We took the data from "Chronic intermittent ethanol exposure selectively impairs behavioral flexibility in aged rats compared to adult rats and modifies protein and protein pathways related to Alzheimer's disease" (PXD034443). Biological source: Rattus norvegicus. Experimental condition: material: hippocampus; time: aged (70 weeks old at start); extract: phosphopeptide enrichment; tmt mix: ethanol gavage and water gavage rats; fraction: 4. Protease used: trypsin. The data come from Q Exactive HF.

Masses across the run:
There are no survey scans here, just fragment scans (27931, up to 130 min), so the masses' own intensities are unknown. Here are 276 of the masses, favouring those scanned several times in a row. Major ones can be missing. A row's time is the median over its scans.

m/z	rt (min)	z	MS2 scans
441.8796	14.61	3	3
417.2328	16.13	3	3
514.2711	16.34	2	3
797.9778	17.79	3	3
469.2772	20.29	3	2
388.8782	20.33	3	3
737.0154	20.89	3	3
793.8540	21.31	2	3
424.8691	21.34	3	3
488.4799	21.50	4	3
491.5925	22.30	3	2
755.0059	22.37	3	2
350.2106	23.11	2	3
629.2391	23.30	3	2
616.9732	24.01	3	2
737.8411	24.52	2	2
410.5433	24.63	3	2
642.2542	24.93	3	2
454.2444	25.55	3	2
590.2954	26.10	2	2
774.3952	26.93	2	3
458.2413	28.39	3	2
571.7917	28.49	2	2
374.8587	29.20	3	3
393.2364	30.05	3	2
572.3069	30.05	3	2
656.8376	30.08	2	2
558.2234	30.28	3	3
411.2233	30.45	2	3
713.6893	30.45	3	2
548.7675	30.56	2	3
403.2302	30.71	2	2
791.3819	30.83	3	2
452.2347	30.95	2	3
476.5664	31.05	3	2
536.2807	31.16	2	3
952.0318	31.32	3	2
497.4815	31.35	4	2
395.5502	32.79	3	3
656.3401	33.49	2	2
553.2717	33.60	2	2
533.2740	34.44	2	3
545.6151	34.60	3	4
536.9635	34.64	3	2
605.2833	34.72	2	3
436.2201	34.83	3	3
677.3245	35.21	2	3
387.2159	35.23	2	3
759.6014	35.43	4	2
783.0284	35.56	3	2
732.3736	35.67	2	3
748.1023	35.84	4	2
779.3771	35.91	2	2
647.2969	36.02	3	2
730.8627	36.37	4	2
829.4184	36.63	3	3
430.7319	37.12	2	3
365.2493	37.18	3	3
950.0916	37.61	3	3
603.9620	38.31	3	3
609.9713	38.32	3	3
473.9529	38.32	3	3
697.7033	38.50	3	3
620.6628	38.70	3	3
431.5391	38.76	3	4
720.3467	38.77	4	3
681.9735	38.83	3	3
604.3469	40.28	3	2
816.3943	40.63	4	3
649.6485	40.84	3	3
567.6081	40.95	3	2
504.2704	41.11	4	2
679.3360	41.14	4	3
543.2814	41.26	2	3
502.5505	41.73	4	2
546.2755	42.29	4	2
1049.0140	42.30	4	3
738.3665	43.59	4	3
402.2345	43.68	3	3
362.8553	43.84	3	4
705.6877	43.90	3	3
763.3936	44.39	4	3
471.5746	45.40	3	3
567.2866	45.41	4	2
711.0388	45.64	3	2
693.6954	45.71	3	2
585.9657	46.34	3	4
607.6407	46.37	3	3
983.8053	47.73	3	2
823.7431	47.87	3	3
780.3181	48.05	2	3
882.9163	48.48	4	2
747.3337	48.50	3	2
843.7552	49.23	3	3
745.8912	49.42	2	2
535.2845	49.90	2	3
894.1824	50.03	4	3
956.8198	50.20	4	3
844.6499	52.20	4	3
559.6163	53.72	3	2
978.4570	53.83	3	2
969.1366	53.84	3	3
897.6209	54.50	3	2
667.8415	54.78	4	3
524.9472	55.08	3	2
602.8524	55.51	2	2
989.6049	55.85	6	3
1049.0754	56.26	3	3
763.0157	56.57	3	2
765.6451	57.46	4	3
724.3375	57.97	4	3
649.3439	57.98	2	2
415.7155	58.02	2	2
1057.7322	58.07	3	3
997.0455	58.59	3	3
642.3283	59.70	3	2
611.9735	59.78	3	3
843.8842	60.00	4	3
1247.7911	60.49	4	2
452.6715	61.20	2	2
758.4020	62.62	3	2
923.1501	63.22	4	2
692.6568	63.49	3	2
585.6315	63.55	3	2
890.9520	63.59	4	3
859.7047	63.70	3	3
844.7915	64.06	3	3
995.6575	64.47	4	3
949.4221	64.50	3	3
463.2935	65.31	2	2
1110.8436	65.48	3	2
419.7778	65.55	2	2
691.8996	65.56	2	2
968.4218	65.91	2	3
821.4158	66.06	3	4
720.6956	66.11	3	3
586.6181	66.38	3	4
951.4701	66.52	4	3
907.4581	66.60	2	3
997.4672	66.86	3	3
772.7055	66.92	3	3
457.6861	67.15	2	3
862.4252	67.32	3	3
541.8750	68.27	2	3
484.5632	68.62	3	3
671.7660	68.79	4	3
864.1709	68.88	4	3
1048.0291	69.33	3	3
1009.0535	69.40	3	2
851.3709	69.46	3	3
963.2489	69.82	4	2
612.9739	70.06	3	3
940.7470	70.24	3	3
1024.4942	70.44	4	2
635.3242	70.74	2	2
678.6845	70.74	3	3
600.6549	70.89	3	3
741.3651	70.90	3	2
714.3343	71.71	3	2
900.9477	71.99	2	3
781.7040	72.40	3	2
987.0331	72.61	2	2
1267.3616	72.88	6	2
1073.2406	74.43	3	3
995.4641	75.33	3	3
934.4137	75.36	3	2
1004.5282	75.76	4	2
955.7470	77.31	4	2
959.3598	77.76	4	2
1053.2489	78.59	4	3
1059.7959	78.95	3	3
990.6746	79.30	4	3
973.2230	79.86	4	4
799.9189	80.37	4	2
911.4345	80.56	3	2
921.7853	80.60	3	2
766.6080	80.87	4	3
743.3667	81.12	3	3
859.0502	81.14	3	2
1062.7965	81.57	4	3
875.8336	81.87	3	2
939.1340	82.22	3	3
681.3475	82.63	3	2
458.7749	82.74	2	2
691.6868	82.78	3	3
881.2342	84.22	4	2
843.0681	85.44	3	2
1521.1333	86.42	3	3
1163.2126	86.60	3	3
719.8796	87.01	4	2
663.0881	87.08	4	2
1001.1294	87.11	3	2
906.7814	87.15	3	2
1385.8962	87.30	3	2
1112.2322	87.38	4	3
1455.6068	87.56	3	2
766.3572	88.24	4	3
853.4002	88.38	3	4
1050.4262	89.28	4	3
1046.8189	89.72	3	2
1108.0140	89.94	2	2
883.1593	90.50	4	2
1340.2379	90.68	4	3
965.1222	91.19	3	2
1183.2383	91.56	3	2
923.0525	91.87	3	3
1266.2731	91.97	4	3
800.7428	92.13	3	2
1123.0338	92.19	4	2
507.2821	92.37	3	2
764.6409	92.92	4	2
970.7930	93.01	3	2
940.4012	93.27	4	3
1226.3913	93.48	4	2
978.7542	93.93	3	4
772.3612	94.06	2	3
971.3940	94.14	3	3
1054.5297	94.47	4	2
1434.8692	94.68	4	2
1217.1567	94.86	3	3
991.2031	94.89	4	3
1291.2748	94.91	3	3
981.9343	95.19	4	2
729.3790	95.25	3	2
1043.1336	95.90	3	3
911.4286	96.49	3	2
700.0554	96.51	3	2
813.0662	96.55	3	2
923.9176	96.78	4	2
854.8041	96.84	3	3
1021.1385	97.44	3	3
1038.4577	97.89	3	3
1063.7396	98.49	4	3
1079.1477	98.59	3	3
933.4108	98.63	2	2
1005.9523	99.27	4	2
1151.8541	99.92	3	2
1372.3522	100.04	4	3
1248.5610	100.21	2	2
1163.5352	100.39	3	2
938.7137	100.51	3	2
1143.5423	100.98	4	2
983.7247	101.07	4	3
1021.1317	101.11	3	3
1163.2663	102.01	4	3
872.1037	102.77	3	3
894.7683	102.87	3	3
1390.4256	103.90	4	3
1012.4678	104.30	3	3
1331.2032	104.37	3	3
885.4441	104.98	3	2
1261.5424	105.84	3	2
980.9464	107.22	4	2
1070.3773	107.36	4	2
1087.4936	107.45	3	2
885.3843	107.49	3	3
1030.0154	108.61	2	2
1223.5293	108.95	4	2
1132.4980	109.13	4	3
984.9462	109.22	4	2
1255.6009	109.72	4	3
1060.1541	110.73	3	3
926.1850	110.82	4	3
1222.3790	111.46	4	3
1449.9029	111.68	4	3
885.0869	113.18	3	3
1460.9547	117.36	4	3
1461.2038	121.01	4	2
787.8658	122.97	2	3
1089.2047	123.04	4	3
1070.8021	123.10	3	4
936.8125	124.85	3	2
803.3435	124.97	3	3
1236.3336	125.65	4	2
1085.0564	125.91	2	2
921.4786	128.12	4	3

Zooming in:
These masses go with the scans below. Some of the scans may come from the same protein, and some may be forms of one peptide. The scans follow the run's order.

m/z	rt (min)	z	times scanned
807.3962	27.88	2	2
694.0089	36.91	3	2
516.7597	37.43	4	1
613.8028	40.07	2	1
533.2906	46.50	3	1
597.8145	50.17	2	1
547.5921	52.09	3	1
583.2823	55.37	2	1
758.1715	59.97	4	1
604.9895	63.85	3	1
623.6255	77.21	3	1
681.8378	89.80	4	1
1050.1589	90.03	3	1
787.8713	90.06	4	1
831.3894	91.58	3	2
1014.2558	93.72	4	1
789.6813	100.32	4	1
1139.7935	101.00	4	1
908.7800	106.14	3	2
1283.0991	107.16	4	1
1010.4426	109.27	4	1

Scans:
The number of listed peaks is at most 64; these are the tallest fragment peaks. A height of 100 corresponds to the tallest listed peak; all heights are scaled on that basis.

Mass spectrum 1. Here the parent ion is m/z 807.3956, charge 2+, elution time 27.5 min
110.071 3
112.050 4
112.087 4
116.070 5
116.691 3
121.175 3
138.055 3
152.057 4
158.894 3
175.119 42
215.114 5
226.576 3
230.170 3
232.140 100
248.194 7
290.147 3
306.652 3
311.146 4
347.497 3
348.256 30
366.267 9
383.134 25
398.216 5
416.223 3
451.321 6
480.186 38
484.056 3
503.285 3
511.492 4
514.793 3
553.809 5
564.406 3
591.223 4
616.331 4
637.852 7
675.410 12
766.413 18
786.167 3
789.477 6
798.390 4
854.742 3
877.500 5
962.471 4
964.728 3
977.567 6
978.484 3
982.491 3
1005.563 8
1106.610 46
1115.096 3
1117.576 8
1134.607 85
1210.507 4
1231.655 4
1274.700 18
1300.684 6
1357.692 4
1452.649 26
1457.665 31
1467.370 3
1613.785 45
What it could be:
1) [TMTpro]-VRDTTQEPC[Trioxidation]GR (90%)
From: Ankyrin 2 (Ank2, A0A0G2KAS9)
Fragment assignments: 175.119 y(1) +R; 232.140 y(2) +G; 383.134 y(3) +C[Trioxidation]; 480.186 y(4) +P; 1210.507 y(10); 675.410 b(3) +[TMTpro]-VRD; 877.500 b(5) +TT; 1005.563 b(6) +Q; 503.285 b(6) 2+; 1134.607 b(7) +E; 1231.655 b(8) +P; 616.331 b(8) 2+; 215.114 y(2)-NH3; 591.223 y(5)-H2O; 1117.576 b(7)-NH3; 977.567 a(6); 1106.610 a(7); 798.390 p-H2O 2+; 1613.785 p; 112.087 immonium R-NH3

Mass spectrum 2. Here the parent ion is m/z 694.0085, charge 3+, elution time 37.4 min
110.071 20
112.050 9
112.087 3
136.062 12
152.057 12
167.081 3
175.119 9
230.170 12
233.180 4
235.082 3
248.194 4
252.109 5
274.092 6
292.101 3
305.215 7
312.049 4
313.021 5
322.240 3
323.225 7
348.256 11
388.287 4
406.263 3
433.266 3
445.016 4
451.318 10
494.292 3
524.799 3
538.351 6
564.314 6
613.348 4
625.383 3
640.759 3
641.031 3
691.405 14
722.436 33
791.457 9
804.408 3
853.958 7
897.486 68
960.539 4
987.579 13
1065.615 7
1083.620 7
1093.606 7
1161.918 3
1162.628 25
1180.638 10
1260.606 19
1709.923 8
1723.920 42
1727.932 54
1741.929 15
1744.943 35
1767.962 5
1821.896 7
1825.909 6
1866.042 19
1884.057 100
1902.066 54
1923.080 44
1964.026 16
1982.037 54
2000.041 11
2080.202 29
What it could be:
1) [TMTpro]-TERHS[Phospho]PVS[Phospho]PSSK[TMTpro] (99%)
From: Ankyrin 2 (Ank2, A0A0G2KAS9)
Fragment assignments: 451.318 y(1) +K[TMTpro]; 538.351 y(2) +S; 625.383 y(3) +S; 722.436 y(4) +P; 406.263 b(1) +[TMTpro]-T; 691.405 b(3) +ER; 791.457 y(5)-H3PO4; 987.579 y(7)-H3PO4; 494.292 y(7)-H3PO4 2+; 897.486 b(5)-H3PO4; 1093.606 b(7)-H3PO4; 1260.606 b(8)-H3PO4; 110.071 immonium H; 112.087 immonium R-NH3; 305.215 cleaved tag

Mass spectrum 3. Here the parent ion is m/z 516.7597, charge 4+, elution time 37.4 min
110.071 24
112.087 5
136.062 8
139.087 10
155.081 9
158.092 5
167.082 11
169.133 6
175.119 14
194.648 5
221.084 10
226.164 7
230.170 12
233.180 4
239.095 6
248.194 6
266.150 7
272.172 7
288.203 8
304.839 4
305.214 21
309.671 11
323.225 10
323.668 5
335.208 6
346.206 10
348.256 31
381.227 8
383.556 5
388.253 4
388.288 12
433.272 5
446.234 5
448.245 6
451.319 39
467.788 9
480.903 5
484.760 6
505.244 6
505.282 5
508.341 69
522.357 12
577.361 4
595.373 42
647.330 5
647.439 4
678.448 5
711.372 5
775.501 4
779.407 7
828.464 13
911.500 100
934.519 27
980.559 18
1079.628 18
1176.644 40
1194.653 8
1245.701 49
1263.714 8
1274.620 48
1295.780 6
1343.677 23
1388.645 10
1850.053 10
What it could be:
1) [TMTpro]-TERHT[Phospho]PVS[Phospho]PSGK[TMTpro] (95%)
From: Ankyrin 2 (Ank2, A0A0G2KAS9)
Fragment assignments: 451.319 y(1) +K[TMTpro]; 226.164 y(1) 2+; 508.341 y(2) +G; 595.373 y(3) +S; 346.206 b(3) 2+ +[TMTpro]-TER; 828.464 b(4) +H; 505.244 b(5) 2+ +T[Phospho]; 577.361 y(3)-H2O; 381.227 y(5)-H3PO4 2+; 911.500 b(5)-H3PO4; 1274.620 b(8)-H3PO4; 110.071 immonium H; 112.087 immonium R-NH3; 305.214 cleaved tag

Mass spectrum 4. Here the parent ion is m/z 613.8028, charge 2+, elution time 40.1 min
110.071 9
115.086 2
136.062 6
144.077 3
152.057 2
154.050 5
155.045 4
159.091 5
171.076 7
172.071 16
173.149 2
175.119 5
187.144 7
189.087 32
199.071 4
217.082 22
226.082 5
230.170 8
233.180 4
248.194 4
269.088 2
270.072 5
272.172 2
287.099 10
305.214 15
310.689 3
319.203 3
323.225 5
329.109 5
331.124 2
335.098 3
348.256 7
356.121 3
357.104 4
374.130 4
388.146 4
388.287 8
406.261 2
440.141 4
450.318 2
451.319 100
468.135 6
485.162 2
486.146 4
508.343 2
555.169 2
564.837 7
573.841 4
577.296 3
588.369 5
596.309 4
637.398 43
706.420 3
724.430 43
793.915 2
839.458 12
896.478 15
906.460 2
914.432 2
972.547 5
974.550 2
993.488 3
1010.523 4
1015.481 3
What it could be:
1) SENGDSWK[TMTpro] (99%)
From: Ankyrin 2 (Ank2, A0A0G2KAS9)
Fragment assignments: 451.319 y(1) +K[TMTpro]; 637.398 y(2) +W; 724.430 y(3) +S; 839.458 y(4) +D; 896.478 y(5) +G; 1010.523 y(6) +N; 217.082 b(2) +SE; 331.124 b(3) +N; 388.146 b(4) +G; 706.420 y(3)-H2O; 993.488 y(6)-NH3; 199.071 b(2)-H2O; 485.162 b(5)-H2O; 486.146 b(5)-NH3; 189.087 a(2); 144.077 int. NG-CO; 172.071 int. NG; 287.099 int. NGD; 374.130 int. NGDS; 159.091 immonium W; 305.214 cleaved tag

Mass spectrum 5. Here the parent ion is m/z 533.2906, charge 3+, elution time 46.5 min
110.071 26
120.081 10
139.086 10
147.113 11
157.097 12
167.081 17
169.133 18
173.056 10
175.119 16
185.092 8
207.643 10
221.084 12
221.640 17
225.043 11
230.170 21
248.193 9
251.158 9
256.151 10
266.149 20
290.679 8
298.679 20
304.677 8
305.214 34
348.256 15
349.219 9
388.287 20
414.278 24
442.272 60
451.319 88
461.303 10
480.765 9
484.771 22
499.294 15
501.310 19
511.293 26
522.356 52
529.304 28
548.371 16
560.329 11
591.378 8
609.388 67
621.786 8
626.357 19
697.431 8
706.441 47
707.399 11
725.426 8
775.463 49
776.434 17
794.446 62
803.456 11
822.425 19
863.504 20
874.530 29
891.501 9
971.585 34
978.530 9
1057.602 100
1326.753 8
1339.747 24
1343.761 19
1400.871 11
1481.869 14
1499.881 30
What it could be:
1) [TMTpro]-HSPVS[Phospho]PSAK[TMTpro] (99%)
From: Ankyrin 2 (Ank2, A0A0G2KAS9)
Fragment assignments: 451.319 y(1) +K[TMTpro]; 522.356 y(2) +A; 609.388 y(3) +S; 706.441 y(4) +P; 442.272 b(1) +[TMTpro]-H; 221.640 b(1) 2+; 529.304 b(2) +S; 626.357 b(3) +P; 725.426 b(4) +V; 591.378 y(3)-H2O; 775.463 y(5)-H3PO4; 874.530 y(6)-H3PO4; 971.585 y(7)-H3PO4; 511.293 b(2)-H2O; 256.151 b(2)-H2O 2+; 304.677 b(3)-H2O 2+; 794.446 b(5)-H3PO4; 891.501 b(6)-H3PO4; 978.530 b(7)-H3PO4; 414.278 a(1); 501.310 a(2); 697.431 a(4); 157.097 int. SP-CO; 167.081 int. SP-H2O; 185.092 int. SP; 110.071 immonium H; 305.214 cleaved tag

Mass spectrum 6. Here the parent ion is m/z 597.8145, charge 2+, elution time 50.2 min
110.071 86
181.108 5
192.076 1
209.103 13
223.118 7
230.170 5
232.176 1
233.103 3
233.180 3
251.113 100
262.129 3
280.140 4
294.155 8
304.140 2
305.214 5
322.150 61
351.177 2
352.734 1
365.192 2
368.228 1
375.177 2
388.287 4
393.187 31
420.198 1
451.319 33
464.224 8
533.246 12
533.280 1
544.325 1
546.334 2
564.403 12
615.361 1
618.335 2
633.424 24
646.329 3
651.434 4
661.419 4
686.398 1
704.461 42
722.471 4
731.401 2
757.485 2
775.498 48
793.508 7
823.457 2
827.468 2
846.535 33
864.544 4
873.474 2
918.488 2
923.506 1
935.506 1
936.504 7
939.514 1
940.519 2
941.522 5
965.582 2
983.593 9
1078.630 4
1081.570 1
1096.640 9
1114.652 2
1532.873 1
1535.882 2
What it could be:
1) [Acetyl]-AHAAAS[Phospho]IK[TMTpro] (99%)
From: Ankyrin 2 (Ank2, A0A0G2KAS9)
Fragment assignments: 451.319 y(1) +K[TMTpro]; 564.403 y(2) +I; 731.401 y(3) +S[Phospho]; 873.474 y(5) +AA; 1081.570 y(7) +HA; 251.113 b(2) +[Acetyl]-AH; 322.150 b(3) +A; 393.187 b(4) +A; 464.224 b(5) +A; 633.424 y(3)-H3PO4; 704.461 y(4)-H3PO4; 352.734 y(4)-H3PO4 2+; 775.498 y(5)-H3PO4; 846.535 y(6)-H3PO4; 983.593 y(7)-H3PO4; 233.103 b(2)-H2O; 304.140 b(3)-H2O; 375.177 b(4)-H2O; 533.246 b(6)-H3PO4; 646.329 b(7)-H3PO4; 223.118 a(2); 294.155 a(3); 365.192 a(4); 181.108 int. HA-CO; 209.103 int. HA; 280.140 int. HAA; 351.177 int. HAAA; 110.071 immonium H; 305.214 cleaved tag

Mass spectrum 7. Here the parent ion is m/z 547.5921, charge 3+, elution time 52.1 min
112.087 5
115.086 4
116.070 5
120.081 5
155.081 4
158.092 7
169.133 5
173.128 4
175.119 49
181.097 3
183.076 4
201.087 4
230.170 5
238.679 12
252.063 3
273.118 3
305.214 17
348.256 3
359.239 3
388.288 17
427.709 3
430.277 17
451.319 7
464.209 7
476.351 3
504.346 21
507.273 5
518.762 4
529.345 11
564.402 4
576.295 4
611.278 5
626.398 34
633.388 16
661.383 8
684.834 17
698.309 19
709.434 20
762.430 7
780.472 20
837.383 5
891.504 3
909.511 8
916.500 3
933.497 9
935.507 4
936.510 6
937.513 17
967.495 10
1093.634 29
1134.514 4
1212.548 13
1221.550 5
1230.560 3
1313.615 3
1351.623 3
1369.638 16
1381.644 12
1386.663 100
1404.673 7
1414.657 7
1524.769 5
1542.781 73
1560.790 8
What it could be:
1) [TMTpro]-SDS[Phospho]LRSFSSDR (99%)
From: Ankyrin 2 (Ank2, A0A0G2KAS9)
Fragment assignments: 175.119 y(1) +R; 464.209 y(4) +SSD; 611.278 y(5) +F; 698.309 y(6) +S; 427.709 y(7) 2+ +R; 967.495 y(8) +L; 507.273 b(2) +[TMTpro]-SD; 1351.623 b(9); 158.092 y(1)-NH3; 273.118 y(2)-NH3; 837.383 y(7)-NH3; 518.762 y(9)-H3PO4 2+; 576.295 b(3)-H3PO4; 684.834 b(10)-H3PO4 2+; 112.087 immonium R-NH3; 120.081 immonium F; 305.214 cleaved tag

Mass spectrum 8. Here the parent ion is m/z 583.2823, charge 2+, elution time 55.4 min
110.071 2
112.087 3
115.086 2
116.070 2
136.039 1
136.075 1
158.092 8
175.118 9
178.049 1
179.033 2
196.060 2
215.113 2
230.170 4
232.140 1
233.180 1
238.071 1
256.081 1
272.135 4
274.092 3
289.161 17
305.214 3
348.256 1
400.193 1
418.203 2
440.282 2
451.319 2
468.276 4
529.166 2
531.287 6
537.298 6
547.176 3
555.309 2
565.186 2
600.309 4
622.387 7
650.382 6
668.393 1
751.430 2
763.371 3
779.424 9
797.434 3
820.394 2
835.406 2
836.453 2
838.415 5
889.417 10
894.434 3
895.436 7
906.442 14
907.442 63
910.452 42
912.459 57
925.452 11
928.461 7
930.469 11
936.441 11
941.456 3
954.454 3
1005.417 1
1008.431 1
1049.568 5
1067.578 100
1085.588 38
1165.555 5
What it could be:
1) [TMTpro]-YS[Phospho]LEGGR (99%)
From: Ankyrin 2 (Ank2, A0A0G2KAS9)
Fragment assignments: 175.118 y(1) +R; 232.140 y(2) +G; 289.161 y(3) +G; 418.203 y(4) +E; 531.287 y(5) +L; 468.276 b(1) +[TMTpro]-Y; 158.092 y(1)-NH3; 215.113 y(2)-NH3; 272.135 y(3)-NH3; 400.193 y(4)-H2O; 600.309 y(6)-H3PO4; 537.298 b(2)-H3PO4; 650.382 b(3)-H3PO4; 779.424 b(4)-H3PO4; 836.453 b(5)-H3PO4; 440.282 a(1); 1165.555 p; 112.087 immonium R-NH3; 136.075 immonium Y; 305.214 cleaved tag

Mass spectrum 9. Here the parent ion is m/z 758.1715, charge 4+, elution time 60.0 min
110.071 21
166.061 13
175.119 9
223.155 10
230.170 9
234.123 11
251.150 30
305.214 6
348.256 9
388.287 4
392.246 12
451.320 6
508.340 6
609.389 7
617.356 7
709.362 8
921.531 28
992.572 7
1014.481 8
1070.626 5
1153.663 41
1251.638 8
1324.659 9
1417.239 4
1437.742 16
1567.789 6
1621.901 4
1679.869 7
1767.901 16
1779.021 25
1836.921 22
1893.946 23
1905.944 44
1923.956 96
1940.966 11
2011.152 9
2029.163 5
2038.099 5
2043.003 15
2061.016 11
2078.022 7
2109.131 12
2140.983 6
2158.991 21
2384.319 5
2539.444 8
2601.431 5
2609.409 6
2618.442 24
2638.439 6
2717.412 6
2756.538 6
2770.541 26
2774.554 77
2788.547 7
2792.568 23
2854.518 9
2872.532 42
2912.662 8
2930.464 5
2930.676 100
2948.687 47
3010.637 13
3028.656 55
What it could be:
1) [TMTpro]-SPGAPSIRT[Phospho]PEK[TMTpro]QAPGSATGK[TMTpro] (85%)
2) [TMTpro]-SPGAPS[Phospho]IRTPEK[TMTpro]QAPGSATGK[TMTpro] (5%)
The fragments leave the site open.
From: Ankyrin 2 (Ank2, A0A0G2KAS9)
Fragment assignments, taking the likeliest candidate: 451.320 y(1) +K[TMTpro]; 508.340 y(2) +G; 609.389 y(3) +T; 921.531 y(7); 992.572 y(8) +A; 1779.021 y(12); 392.246 b(1) +[TMTpro]-S; 617.356 b(4) +PGA; 1070.626 b(8); 1251.638 b(9) +T[Phospho]; 2038.099 b(13); 2109.131 b(14) +A; 1153.663 b(9)-H3PO4; 2011.152 b(14)-H3PO4; 305.214 cleaved tag

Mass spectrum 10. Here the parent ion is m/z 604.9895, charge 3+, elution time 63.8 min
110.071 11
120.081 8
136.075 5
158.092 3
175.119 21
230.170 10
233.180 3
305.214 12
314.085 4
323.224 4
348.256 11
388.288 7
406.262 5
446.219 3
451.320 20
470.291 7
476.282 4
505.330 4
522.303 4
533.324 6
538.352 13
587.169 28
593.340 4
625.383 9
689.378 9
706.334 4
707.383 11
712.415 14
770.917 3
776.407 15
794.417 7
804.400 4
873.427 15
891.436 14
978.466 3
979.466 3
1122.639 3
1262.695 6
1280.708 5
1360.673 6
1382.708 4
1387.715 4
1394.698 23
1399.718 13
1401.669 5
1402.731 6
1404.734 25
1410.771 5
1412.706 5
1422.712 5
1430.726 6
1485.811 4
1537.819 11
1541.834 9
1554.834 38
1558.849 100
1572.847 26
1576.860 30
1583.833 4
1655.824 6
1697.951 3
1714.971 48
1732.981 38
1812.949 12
What it could be:
1) [TMTpro]-K[TMTpro]SDS[Phospho]NASFLR (99%)
From: Ankyrin 2 (Ank2, A0A0G2KAS9)
Fragment assignments: 175.119 y(1) +R; 522.303 y(4) +SFL; 593.340 y(5) +A; 707.383 y(6) +N; 470.291 b(3) 2+ +[TMTpro]-K[TMTpro]SD; 158.092 y(1)-NH3; 689.378 y(6)-H2O; 776.407 y(7)-H3PO4; 891.436 y(8)-H3PO4; 446.219 y(8)-H3PO4 2+; 978.466 y(9)-H3PO4; 1122.639 b(5)-H3PO4; 1280.708 b(7)-H3PO4; 1360.673 b(7)-H2O; 1812.949 p; 120.081 immonium F; 305.214 cleaved tag; 979.466 y(9)-H3PO4 iso1

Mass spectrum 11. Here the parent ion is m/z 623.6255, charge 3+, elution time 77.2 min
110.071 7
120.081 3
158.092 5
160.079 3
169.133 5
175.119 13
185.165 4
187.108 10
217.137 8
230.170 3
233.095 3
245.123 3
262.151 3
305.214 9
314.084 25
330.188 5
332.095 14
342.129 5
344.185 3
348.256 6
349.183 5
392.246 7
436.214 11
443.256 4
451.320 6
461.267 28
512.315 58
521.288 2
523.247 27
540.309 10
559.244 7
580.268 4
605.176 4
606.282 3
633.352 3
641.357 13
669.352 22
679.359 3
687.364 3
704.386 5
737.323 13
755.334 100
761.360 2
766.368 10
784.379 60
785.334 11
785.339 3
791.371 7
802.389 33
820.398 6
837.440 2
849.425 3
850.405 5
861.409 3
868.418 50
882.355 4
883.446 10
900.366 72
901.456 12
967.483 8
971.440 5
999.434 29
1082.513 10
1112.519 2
What it could be:
1) [TMTpro]-SS[Phospho]PEDVIMTSSSSR selected as M+2 (99%)
From: Ankyrin 2 (Ank2, A0A0G2KAS9)
Fragment assignments: 175.119 y(1) +R; 262.151 y(2) +S; 349.183 y(3) +S; 436.214 y(4) +S; 523.247 y(5) +S; 755.334 y(7) +MT; 868.418 y(8) +I; 967.483 y(9) +V; 1082.513 y(10) +D; 606.282 y(11) 2+ +E; 392.246 b(1) +[TMTpro]-S; 559.244 b(2) +S[Phospho]; 785.339 b(4) +PE; 900.366 b(5) +D; 999.434 b(6) +V; 1112.519 b(7) +I; 158.092 y(1)-NH3; 245.123 y(2)-NH3; 737.323 y(7)-H2O; 850.405 y(8)-H2O; 461.267 b(2)-H3PO4; 687.364 b(4)-H3PO4; 802.389 b(5)-H3PO4; 882.355 b(5)-H2O; 901.456 b(6)-H3PO4; 971.440 a(6); 233.095 int. MT; 342.129 int. PED; 305.214 cleaved tag

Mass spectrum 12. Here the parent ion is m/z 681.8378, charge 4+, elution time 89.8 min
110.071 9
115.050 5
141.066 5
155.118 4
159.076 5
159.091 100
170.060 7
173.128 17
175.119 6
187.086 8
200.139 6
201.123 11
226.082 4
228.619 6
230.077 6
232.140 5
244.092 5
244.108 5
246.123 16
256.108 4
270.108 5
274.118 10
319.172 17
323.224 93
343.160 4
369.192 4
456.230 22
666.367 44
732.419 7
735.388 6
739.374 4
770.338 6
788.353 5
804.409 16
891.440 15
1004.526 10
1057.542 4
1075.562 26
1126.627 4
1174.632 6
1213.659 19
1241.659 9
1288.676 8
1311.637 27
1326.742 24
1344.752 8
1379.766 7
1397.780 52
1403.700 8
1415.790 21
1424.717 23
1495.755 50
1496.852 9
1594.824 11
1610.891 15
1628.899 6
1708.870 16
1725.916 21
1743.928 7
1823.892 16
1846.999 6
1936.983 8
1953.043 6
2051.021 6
What it could be:
1) [TMTpro]-LSWGTENLDNVALSSS[Phospho]PIHSGR (70%)
2) [TMTpro]-LS[Phospho]WGTENLDNVALSSSPIHSGR (10%)
The fragments leave the site open.
From: a variant or close relative of Ankyrin 2 (Ank2, A0A0G2KAS9), if the peptide is right
Fragment assignments, taking the likeliest candidate: 175.119 y(1) +R; 232.140 y(2) +G; 319.172 y(3) +S; 456.230 y(4) +H; 228.619 y(4) 2+; 666.367 y(6) +PI; 735.388 y(7)-H3PO4; 343.160 int. NLD; 110.071 immonium H; 159.091 immonium W

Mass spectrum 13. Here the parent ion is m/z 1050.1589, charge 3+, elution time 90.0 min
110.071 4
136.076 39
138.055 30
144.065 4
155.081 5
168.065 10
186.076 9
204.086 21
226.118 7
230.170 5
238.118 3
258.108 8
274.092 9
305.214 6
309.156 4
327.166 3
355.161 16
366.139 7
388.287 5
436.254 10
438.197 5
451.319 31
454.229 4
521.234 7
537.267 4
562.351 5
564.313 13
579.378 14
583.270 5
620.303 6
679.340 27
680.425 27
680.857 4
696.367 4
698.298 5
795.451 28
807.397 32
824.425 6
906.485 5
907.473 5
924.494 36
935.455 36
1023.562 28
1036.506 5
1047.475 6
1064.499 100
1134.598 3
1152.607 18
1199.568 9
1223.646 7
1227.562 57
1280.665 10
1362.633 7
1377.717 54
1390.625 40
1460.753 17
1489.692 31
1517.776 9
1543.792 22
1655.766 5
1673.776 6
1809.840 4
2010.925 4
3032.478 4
What it could be:
1) [TMTpro]-MQDQQEYYVTT[Phospho]PGAEVEDTQK[TMTpro] (95%)
From: Ankyrin 2 (Ank2, A0A0G2KAS9)
Fragment assignments: 451.319 y(1) +K[TMTpro]; 579.378 y(2) +Q; 680.425 y(3) +T; 795.451 y(4) +D; 924.494 y(5) +E; 1023.562 y(6) +V; 1152.607 y(7) +E; 1223.646 y(8) +A; 1280.665 y(9) +G; 1377.717 y(10) +P; 436.254 b(1) +[TMTpro]-M; 564.313 b(2) +Q; 679.340 b(3) +D; 807.397 b(4) +Q; 935.455 b(5) +Q; 1064.499 b(6) +E; 1227.562 b(7) +Y; 1390.625 b(8) +Y; 1489.692 b(9) +V; 562.351 y(2)-NH3; 906.485 y(5)-H2O; 907.473 y(5)-NH3; 1134.598 y(7)-H2O; 1460.753 y(11)-H3PO4; 1047.475 b(6)-NH3; 1673.776 b(11)-H3PO4; 1036.506 a(6); 1199.568 a(7); 1362.633 a(8); 155.081 int. PG; 226.118 int. PGA; 258.108 int. QE; 355.161 int. PGAE; 454.229 int. PGAEV; 583.270 int. PGAEVE; 136.076 immonium Y; 305.214 cleaved tag

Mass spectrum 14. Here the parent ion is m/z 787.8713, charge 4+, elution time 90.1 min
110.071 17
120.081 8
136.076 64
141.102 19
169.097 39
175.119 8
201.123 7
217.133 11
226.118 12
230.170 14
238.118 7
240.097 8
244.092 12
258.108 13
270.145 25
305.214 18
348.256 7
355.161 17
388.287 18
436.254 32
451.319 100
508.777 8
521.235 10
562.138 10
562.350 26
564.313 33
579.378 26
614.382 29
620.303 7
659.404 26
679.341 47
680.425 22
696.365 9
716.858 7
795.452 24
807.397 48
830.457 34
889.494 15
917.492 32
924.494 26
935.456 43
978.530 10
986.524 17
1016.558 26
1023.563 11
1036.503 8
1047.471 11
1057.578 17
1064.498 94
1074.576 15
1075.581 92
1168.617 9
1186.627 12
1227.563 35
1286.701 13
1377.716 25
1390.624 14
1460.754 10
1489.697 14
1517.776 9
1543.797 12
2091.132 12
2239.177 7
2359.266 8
The same neutral mass as scan 13, in a different charge state and at about the same time. Shared peaks include that scan's b(9), y(1), y(2), y(3), y(4), y(5), y(6) and y(10).
What it could be:
1) [TMTpro]-MQDQQEYYVTT[Phospho]PGAEVEDTQK[TMTpro] (95%)
From: Ankyrin 2 (Ank2, A0A0G2KAS9)
Fragment assignments: 451.319 y(1) +K[TMTpro]; 579.378 y(2) +Q; 680.425 y(3) +T; 795.452 y(4) +D; 924.494 y(5) +E; 1023.563 y(6) +V; 1377.716 y(10); 436.254 b(1) +[TMTpro]-M; 564.313 b(2) +Q; 679.341 b(3) +D; 807.397 b(4) +Q; 935.456 b(5) +Q; 1064.498 b(6) +E; 1227.563 b(7) +Y; 1390.624 b(8) +Y; 1489.697 b(9) +V; 562.350 y(2)-NH3; 1460.754 y(11)-H3PO4; 1047.471 b(6)-NH3; 1036.503 a(6); 201.123 int. VT; 226.118 int. PGA; 240.097 int. QE-H2O; 244.092 int. QD; 258.108 int. QE; 355.161 int. PGAE; 136.076 immonium Y; 305.214 cleaved tag

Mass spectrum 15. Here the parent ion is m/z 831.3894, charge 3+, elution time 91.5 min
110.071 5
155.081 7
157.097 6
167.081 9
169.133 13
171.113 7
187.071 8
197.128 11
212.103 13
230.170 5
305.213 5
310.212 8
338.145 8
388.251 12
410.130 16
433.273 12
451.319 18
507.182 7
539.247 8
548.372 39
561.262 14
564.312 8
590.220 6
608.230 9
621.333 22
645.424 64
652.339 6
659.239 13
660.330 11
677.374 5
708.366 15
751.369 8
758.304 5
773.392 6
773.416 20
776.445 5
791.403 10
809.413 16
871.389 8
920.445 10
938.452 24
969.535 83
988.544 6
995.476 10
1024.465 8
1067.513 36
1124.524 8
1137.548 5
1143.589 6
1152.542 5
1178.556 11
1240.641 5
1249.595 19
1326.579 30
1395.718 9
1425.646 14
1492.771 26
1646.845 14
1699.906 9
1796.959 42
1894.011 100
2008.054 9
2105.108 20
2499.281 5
What it could be:
1) [TMTpro]-QMGSTEGESDVPVLVTSES[Phospho]R (55%)
2) [TMTpro]-QMGSTEGESDVPVLVTS[Phospho]ESR (30%)
3) [TMTpro]-QMGSTEGESDVPVLVT[Phospho]SESR (10%)
The fragments leave the site open.
From: Ankyrin 2 (Ank2, A0A0G2KAS9)
Fragment assignments, taking the likeliest candidate: 659.239 y(5); 758.304 y(6) +V; 871.389 y(7) +L; 1067.513 y(9) +PV; 433.273 b(1) +[TMTpro]-Q; 564.312 b(2) +M; 621.333 b(3) +G; 708.366 b(4) +S; 809.413 b(5) +T; 938.452 b(6) +E; 995.476 b(7) +G; 1124.524 b(8) +E; 1326.579 b(10) +SD; 1425.646 b(11) +V; 561.262 y(5)-H3PO4; 660.330 y(6)-H3PO4; 773.416 y(7)-H3PO4; 969.535 y(9)-H3PO4; 791.403 b(5)-H2O; 920.445 b(6)-H2O; 310.212 int. PVL; 305.213 cleaved tag

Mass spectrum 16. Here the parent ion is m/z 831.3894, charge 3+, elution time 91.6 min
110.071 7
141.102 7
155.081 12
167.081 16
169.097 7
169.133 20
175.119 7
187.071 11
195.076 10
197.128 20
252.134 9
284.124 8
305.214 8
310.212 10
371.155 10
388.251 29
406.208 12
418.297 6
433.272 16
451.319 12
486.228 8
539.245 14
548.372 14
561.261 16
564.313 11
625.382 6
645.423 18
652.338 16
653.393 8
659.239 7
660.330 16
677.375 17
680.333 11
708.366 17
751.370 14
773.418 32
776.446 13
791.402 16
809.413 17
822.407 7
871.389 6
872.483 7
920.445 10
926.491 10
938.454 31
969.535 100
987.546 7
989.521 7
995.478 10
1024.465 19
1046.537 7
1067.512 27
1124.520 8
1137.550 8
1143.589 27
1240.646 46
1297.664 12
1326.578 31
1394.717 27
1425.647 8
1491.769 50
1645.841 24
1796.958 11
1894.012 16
What it could be:
1) [TMTpro]-QMGSTEGESDVPVLVTSES[Phospho]R (45%)
2) [TMTpro]-QMGSTEGESDVPVLVTS[Phospho]ESR (35%)
3) [TMTpro]-QMGSTEGESDVPVLVT[Phospho]SESR (20%)
The fragments leave the site open.
From: Ankyrin 2 (Ank2, A0A0G2KAS9)
Fragment assignments, taking the likeliest candidate: 175.119 y(1) +R; 659.239 y(5); 871.389 y(7) +LV; 1067.512 y(9) +PV; 433.272 b(1) +[TMTpro]-Q; 564.313 b(2) +M; 708.366 b(4) +GS; 809.413 b(5) +T; 938.454 b(6) +E; 995.478 b(7) +G; 1124.520 b(8) +E; 1326.578 b(10) +SD; 1425.647 b(11) +V; 561.261 y(5)-H3PO4; 660.330 y(6)-H3PO4; 773.418 y(7)-H3PO4; 872.483 y(8)-H3PO4; 969.535 y(9)-H3PO4; 791.402 b(5)-H2O; 920.445 b(6)-H2O; 310.212 int. PVL; 305.214 cleaved tag

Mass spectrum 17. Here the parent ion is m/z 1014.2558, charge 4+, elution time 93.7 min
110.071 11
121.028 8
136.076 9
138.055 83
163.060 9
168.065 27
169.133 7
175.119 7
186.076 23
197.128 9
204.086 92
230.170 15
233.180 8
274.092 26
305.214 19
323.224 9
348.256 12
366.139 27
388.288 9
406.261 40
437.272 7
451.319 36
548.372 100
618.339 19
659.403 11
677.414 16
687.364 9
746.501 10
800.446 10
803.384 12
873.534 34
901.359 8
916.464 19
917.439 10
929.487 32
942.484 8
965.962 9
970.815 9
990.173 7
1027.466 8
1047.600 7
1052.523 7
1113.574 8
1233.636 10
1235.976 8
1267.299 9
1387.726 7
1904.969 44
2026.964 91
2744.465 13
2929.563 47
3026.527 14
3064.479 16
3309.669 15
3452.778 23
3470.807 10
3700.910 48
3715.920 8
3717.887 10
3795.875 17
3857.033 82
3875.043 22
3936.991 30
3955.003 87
What it could be:
1) [TMTpro]-TPDS[Phospho]LEPSPLK[TMTpro]ES[Phospho]PC[Carbamidomethyl]RDSLESSPVEPK[TMTpro] (85%)
From: Ankyrin 2 (Ank2, A0A0G2KAS9)
Fragment assignments: 451.319 y(1) +K[TMTpro]; 548.372 y(2) +P; 677.414 y(3) +E; 873.534 y(5) +PV; 437.272 y(5) 2+; 1047.600 y(7) +SS; 1904.969 y(14); 406.261 b(1) +[TMTpro]-T; 618.339 b(3) +PD; 1027.466 b(6) +S[Phospho]LE; 659.403 y(3)-H2O; 2929.563 y(21)-H3PO4; 687.364 b(4)-H3PO4; 800.446 b(5)-H3PO4; 929.487 b(6)-H3PO4; 1113.574 b(8)-H3PO4; 305.214 cleaved tag

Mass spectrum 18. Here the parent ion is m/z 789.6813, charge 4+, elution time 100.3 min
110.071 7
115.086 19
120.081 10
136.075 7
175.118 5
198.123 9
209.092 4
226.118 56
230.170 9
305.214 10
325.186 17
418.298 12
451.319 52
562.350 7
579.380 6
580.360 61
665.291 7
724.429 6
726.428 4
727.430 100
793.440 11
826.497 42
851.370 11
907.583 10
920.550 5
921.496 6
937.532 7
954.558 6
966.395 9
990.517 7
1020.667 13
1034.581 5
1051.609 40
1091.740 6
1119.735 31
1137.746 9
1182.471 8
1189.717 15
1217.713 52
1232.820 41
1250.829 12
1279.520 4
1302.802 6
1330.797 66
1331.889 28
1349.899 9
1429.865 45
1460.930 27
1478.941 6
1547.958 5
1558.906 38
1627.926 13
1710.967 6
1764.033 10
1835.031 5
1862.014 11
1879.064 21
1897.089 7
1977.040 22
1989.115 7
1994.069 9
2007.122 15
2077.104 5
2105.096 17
What it could be:
1) [TMTpro]-K[TMTpro]TS[Phospho]LVIVESTDDQPQVFEK[TMTpro] (80%)
2) [TMTpro]-K[TMTpro]T[Phospho]SLVIVESTDDQPQVFEK[TMTpro] (15%)
The fragments leave the site open.
From: Ankyrin 2 (Ank2, A0A0G2KAS9)
Fragment assignments, taking the likeliest candidate: 451.319 y(1) +K[TMTpro]; 580.360 y(2) +E; 727.430 y(3) +F; 826.497 y(4) +V; 954.558 y(5) +Q; 1051.609 y(6) +P; 1217.713 b(5); 1330.797 b(6) +I; 1429.865 b(7) +V; 1558.906 b(8) +E; 1862.014 b(11) +STD; 1977.040 b(12) +D; 2105.096 b(13) +Q; 562.350 y(2)-H2O; 937.532 y(5)-NH3; 1034.581 y(6)-NH3; 907.583 b(3)-H3PO4; 1020.667 b(4)-H3PO4; 1119.735 b(5)-H3PO4; 1232.820 b(6)-H3PO4; 1331.889 b(7)-H3PO4; 1460.930 b(8)-H3PO4; 1547.958 b(9)-H3PO4; 1627.926 b(9)-H2O; 1764.033 b(11)-H3PO4; 1879.064 b(12)-H3PO4; 2007.122 b(13)-H3PO4; 1189.717 a(5); 1302.802 a(6); 2077.104 a(13); 198.123 int. QP-CO; 226.118 int. QP; 325.186 int. PQV; 120.081 immonium F; 305.214 cleaved tag

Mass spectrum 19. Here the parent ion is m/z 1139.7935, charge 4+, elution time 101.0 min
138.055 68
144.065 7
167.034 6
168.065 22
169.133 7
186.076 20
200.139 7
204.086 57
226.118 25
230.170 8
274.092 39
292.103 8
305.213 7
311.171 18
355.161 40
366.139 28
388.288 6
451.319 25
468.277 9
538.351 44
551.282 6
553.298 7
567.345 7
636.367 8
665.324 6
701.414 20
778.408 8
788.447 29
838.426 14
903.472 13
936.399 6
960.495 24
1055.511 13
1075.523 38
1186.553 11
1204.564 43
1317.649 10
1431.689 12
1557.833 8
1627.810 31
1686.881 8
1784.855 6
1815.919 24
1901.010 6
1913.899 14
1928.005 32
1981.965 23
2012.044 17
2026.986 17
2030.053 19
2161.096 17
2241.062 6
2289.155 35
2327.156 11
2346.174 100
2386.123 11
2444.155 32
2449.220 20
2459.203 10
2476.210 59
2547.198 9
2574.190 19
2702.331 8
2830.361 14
What it could be:
1) [TMTpro]-YVS[Phospho]SDGTEK[TMTpro]EEITMQGMPQEPVNIEDGDSYSK[TMTpro] (80%)
2) [TMTpro]-YVSS[Phospho]DGTEK[TMTpro]EEITMQGMPQEPVNIEDGDSYSK[TMTpro] (20%)
The fragments leave the site open.
From: Ankyrin 2 (Ank2, A0A0G2KAS9)
Fragment assignments, taking the likeliest candidate: 451.319 y(1) +K[TMTpro]; 538.351 y(2) +S; 701.414 y(3) +Y; 788.447 y(4) +S; 903.472 y(5) +D; 960.495 y(6) +G; 1075.523 y(7) +D; 1204.564 y(8) +E; 1317.649 y(9) +I; 1431.689 y(10) +N; 1627.810 y(12) +PV; 1981.965 y(15) +PQE; 468.277 b(1) +[TMTpro]-Y; 567.345 b(2) +V; 936.399 b(5) +S[Phospho]SD; 1784.855 b(10); 1913.899 b(11) +E; 2026.986 b(12) +I; 2444.155 b(16); 1186.553 y(8)-H2O; 636.367 b(3)-H3PO4; 838.426 b(5)-H3PO4; 1557.833 b(9)-H3PO4; 1686.881 b(10)-H3PO4; 1815.919 b(11)-H3PO4; 2030.053 b(13)-H3PO4; 1055.511 b(13)-H2O 2+; 2161.096 b(14)-H3PO4; 2241.062 b(14)-H2O; 2289.155 b(15)-H3PO4; 2346.174 b(16)-H3PO4; 2702.331 b(19)-H3PO4; 226.118 int. PQ; 311.171 int. PVN; 355.161 int. PQE; 551.282 int. PQEPV; 553.298 int. PVNIE; 665.324 int. PQEPVN; 305.213 cleaved tag

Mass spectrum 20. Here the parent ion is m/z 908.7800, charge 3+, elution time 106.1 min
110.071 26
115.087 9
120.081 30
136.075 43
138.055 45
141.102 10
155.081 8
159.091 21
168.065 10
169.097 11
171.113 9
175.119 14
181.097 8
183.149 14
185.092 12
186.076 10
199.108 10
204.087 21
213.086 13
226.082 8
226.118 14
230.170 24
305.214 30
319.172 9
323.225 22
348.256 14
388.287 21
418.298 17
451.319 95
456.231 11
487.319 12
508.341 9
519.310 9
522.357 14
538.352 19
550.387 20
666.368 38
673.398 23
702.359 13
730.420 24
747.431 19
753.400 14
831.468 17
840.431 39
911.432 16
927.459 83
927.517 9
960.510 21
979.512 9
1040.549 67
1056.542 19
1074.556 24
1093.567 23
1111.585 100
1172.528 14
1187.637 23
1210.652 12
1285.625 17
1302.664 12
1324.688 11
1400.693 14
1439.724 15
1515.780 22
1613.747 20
What it could be:
1) [TMTpro]-LS[Phospho]WGTENLDNVALSSSPIHSGR (99%)
From: a variant or close relative of Ankyrin 2 (Ank2, A0A0G2KAS9)
Fragment assignments: 175.119 y(1) +R; 319.172 y(3) +SG; 456.231 y(4) +H; 666.368 y(6) +PI; 753.400 y(7) +S; 840.431 y(8) +S; 927.459 y(9) +S; 1040.549 y(10) +L; 1111.585 y(11) +A; 1210.652 y(12) +V; 1324.688 y(13) +N; 1439.724 y(14) +D; 418.298 b(1) +[TMTpro]-L; 1172.528 b(7); 1285.625 b(8) +L; 1613.747 b(11) +DNV; 1093.567 y(11)-H2O; 487.319 b(2)-H3PO4; 673.398 b(3)-H3PO4; 730.420 b(4)-H3PO4; 831.468 b(5)-H3PO4; 911.432 b(5)-H2O; 960.510 b(6)-H3PO4; 1074.556 b(7)-H3PO4; 1187.637 b(8)-H3PO4; 1302.664 b(9)-H3PO4; 1515.780 b(11)-H3PO4; 171.113 int. VA; 185.092 int. SP; 110.071 immonium H; 159.091 immonium W; 305.214 cleaved tag

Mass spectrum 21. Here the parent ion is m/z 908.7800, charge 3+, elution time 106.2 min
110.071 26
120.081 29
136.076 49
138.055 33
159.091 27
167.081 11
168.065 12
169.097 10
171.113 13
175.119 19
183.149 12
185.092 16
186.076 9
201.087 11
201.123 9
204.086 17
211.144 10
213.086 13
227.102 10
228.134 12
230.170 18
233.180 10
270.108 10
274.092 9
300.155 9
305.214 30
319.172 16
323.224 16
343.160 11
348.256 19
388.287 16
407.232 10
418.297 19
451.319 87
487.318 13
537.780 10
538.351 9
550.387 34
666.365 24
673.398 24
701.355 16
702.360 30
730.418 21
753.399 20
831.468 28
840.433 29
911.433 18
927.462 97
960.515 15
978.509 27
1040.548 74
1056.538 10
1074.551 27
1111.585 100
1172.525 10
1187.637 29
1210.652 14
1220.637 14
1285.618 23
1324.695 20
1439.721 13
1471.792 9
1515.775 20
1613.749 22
Same precursor as scan 20 and at about the same time. Shared peaks include that scan's y(7), y(8), y(9), y(10), y(11), y(12), y(13) and y(14).
What it could be:
1) [TMTpro]-LS[Phospho]WGTENLDNVALSSSPIHSGR (99%)
From: a variant or close relative of Ankyrin 2 (Ank2, A0A0G2KAS9)
Fragment assignments: 175.119 y(1) +R; 319.172 y(3) +SG; 666.365 y(6) +PIH; 753.399 y(7) +S; 840.433 y(8) +S; 927.462 y(9) +S; 1040.548 y(10) +L; 1111.585 y(11) +A; 1210.652 y(12) +V; 1324.695 y(13) +N; 1439.721 y(14) +D; 418.297 b(1) +[TMTpro]-L; 1172.525 b(7); 1285.618 b(8) +L; 1613.749 b(11) +DNV; 487.318 b(2)-H3PO4; 673.398 b(3)-H3PO4; 730.418 b(4)-H3PO4; 831.468 b(5)-H3PO4; 911.433 b(5)-H2O; 960.515 b(6)-H3PO4; 1074.551 b(7)-H3PO4; 1187.637 b(8)-H3PO4; 1515.775 b(11)-H3PO4; 167.081 int. SP-H2O; 171.113 int. VA; 183.149 int. PI-CO; 185.092 int. SP; 201.123 int. LS; 211.144 int. PI; 228.134 int. NL; 343.160 int. NLD; 110.071 immonium H; 159.091 immonium W; 305.214 cleaved tag

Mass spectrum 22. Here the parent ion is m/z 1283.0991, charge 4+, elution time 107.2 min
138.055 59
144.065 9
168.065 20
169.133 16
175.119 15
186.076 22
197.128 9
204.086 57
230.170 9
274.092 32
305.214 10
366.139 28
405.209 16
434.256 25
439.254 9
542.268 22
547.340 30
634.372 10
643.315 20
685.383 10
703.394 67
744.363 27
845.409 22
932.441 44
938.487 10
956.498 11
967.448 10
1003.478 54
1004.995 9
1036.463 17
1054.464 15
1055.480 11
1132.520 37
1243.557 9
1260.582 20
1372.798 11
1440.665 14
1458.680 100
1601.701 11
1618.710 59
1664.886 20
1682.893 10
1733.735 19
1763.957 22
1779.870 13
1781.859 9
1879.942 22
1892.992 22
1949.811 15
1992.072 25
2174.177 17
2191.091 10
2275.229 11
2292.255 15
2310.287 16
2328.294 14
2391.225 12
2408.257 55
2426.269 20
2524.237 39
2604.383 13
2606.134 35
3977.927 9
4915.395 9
What it could be:
1) [TMTpro]-EISS[Phospho]PSS[Phospho]PVK[TMTpro]VEVTVTDPVLESMSEDC[Carbamidomethyl]PTQEASTTTHTER (60%)
2) [TMTpro]-EISS[Phospho]PS[Phospho]SPVK[TMTpro]VEVTVTDPVLESMSEDC[Carbamidomethyl]PTQEASTTTHTER (35%)
The fragments leave the site open.
From: Ankyrin 2 (Ank2, A0A0G2KAS9)
Fragment assignments, taking the likeliest candidate: 175.119 y(1) +R; 405.209 y(3) +TE; 542.268 y(4) +H; 643.315 y(5) +T; 744.363 y(6) +T; 845.409 y(7) +T; 932.441 y(8) +S; 1003.478 y(9) +A; 1132.520 y(10) +E; 1260.582 y(11) +Q; 1458.680 y(13) +PT; 1618.710 y(14) +C[Carbamidomethyl]; 1733.735 y(15) +D; 1949.811 y(17) +SE; 2606.134 y(23); 3977.927 y(33); 434.256 b(1) +[TMTpro]-E; 547.340 b(2) +I; 634.372 b(3) +S; 1879.942 b(11); 1004.995 b(12) 2+ +E; 2524.237 b(17); 1243.557 y(11)-NH3; 1440.665 y(13)-H2O; 703.394 b(4)-H3PO4; 967.448 b(6)-H2O; 1682.893 b(10)-H3PO4; 2191.091 b(14)-H2O; 2391.225 b(16)-H2O; 2426.269 b(17)-H3PO4; 169.133 int. PV-CO; 197.128 int. PV; 439.254 int. PVLE; 305.214 cleaved tag

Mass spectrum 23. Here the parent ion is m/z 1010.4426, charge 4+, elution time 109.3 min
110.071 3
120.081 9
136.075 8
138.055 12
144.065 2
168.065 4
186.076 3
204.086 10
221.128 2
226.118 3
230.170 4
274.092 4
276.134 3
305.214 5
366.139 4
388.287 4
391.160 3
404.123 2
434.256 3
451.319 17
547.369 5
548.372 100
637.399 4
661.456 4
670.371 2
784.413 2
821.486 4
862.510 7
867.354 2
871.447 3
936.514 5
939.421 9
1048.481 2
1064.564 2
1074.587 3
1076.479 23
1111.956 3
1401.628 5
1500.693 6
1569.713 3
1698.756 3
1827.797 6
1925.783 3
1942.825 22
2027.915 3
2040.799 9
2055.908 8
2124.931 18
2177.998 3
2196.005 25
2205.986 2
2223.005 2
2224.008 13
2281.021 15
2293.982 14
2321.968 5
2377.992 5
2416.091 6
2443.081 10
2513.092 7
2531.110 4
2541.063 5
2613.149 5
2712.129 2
What it could be:
1) [TMTpro]-ESESSDHPPMVS[Phospho]EEDIS[Phospho]VGYSTFQDC[Carbamidomethyl]IPK[TMTpro] (85%)
2) [TMTpro]-ESESSDHPPMVS[Phospho]EEDISVGYS[Phospho]TFQDC[Carbamidomethyl]IPK[TMTpro] (5%)
The fragments leave the site open.
From: Ankyrin 2 (Ank2, A0A0G2KAS9)
Fragment assignments, taking the likeliest candidate: 451.319 y(1) +K[TMTpro]; 548.372 y(2) +P; 661.456 y(3) +I; 821.486 y(4) +C[Carbamidomethyl]; 936.514 y(5) +D; 1064.564 y(6) +Q; 434.256 b(1) +[TMTpro]-E; 939.421 b(6); 1076.479 b(7) +H; 1401.628 b(10) +PPM; 1500.693 b(11) +V; 1925.783 b(14) +S[Phospho]EE; 2040.799 b(15) +D; 1048.481 y(15)-H2O 2+; 1569.713 b(12)-H3PO4; 1698.756 b(13)-H3PO4; 1827.797 b(14)-H3PO4; 1942.825 b(15)-H3PO4; 2055.908 b(16)-H3PO4; 1111.956 b(17)-H3PO4 2+; 2321.968 b(18)-H3PO4; 276.134 int. FQ; 391.160 int. FQD; 404.123 int. QDC[Carbamidomethyl]; 110.071 immonium H; 120.081 immonium F; 136.075 immonium Y; 305.214 cleaved tag

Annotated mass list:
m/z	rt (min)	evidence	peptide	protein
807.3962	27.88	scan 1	[TMTpro]-VRDTTQEPC[Trioxidation]GR	Ank2
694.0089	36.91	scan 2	[TMTpro]-TERHS[Phospho]PVS[Phospho]PSSK[TMTpro]	Ank2
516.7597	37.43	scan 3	[TMTpro]-TERHT[Phospho]PVS[Phospho]PSGK[TMTpro]	Ank2
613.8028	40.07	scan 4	SENGDSWK[TMTpro]	Ank2
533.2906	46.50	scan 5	[TMTpro]-HSPVS[Phospho]PSAK[TMTpro]	Ank2
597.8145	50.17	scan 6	[Acetyl]-AHAAAS[Phospho]IK[TMTpro]	Ank2
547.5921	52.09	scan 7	[TMTpro]-SDS[Phospho]LRSFSSDR	Ank2
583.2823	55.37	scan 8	[TMTpro]-YS[Phospho]LEGGR	Ank2
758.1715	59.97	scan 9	[TMTpro]-SPGAPSIRT[Phospho]PEK[TMTpro]QAPGSATGK[TMTpro] (site uncertain)	Ank2
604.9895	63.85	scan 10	[TMTpro]-K[TMTpro]SDS[Phospho]NASFLR	Ank2
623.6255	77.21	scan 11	[TMTpro]-SS[Phospho]PEDVIMTSSSSR selected as M+2	Ank2
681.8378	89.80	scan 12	[TMTpro]-LSWGTENLDNVALSSS[Phospho]PIHSGR (uncertain)	a variant or close relative of Ank2, if the peptide is right
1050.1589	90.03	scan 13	[TMTpro]-MQDQQEYYVTT[Phospho]PGAEVEDTQK[TMTpro]	Ank2
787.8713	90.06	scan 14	[TMTpro]-MQDQQEYYVTT[Phospho]PGAEVEDTQK[TMTpro]	Ank2
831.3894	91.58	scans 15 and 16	[TMTpro]-QMGSTEGESDVPVLVTSES[Phospho]R (site uncertain)	Ank2
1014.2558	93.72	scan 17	[TMTpro]-TPDS[Phospho]LEPSPLK[TMTpro]ES[Phospho]PC[Carbamidomethyl]RDSLESSPVEPK[TMTpro]	Ank2
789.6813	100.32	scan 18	[TMTpro]-K[TMTpro]TS[Phospho]LVIVESTDDQPQVFEK[TMTpro] (site uncertain)	Ank2
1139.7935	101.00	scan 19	[TMTpro]-YVS[Phospho]SDGTEK[TMTpro]EEITMQGMPQEPVNIEDGDSYSK[TMTpro] (site uncertain)	Ank2
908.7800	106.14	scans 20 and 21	[TMTpro]-LS[Phospho]WGTENLDNVALSSSPIHSGR	a variant or close relative of Ank2
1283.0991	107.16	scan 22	[TMTpro]-EISS[Phospho]PSS[Phospho]PVK[TMTpro]VEVTVTDPVLESMSEDC[Carbamidomethyl]PTQEASTTTHTER (site uncertain)	Ank2
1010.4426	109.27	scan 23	[TMTpro]-ESESSDHPPMVS[Phospho]EEDIS[Phospho]VGYSTFQDC[Carbamidomethyl]IPK[TMTpro] (site uncertain)	Ank2

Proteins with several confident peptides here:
- Scans 1, 2, 3, 4, 5, 6, 7, 8, 9, 10, 11, 13, 14, 15, 16, 17, 18, 19, 20, 21, 22 and 23: 19 peptides of Ankyrin 2 (Ank2, A0A0G2KAS9) or of its close relatives. Scan 12 may belong here too.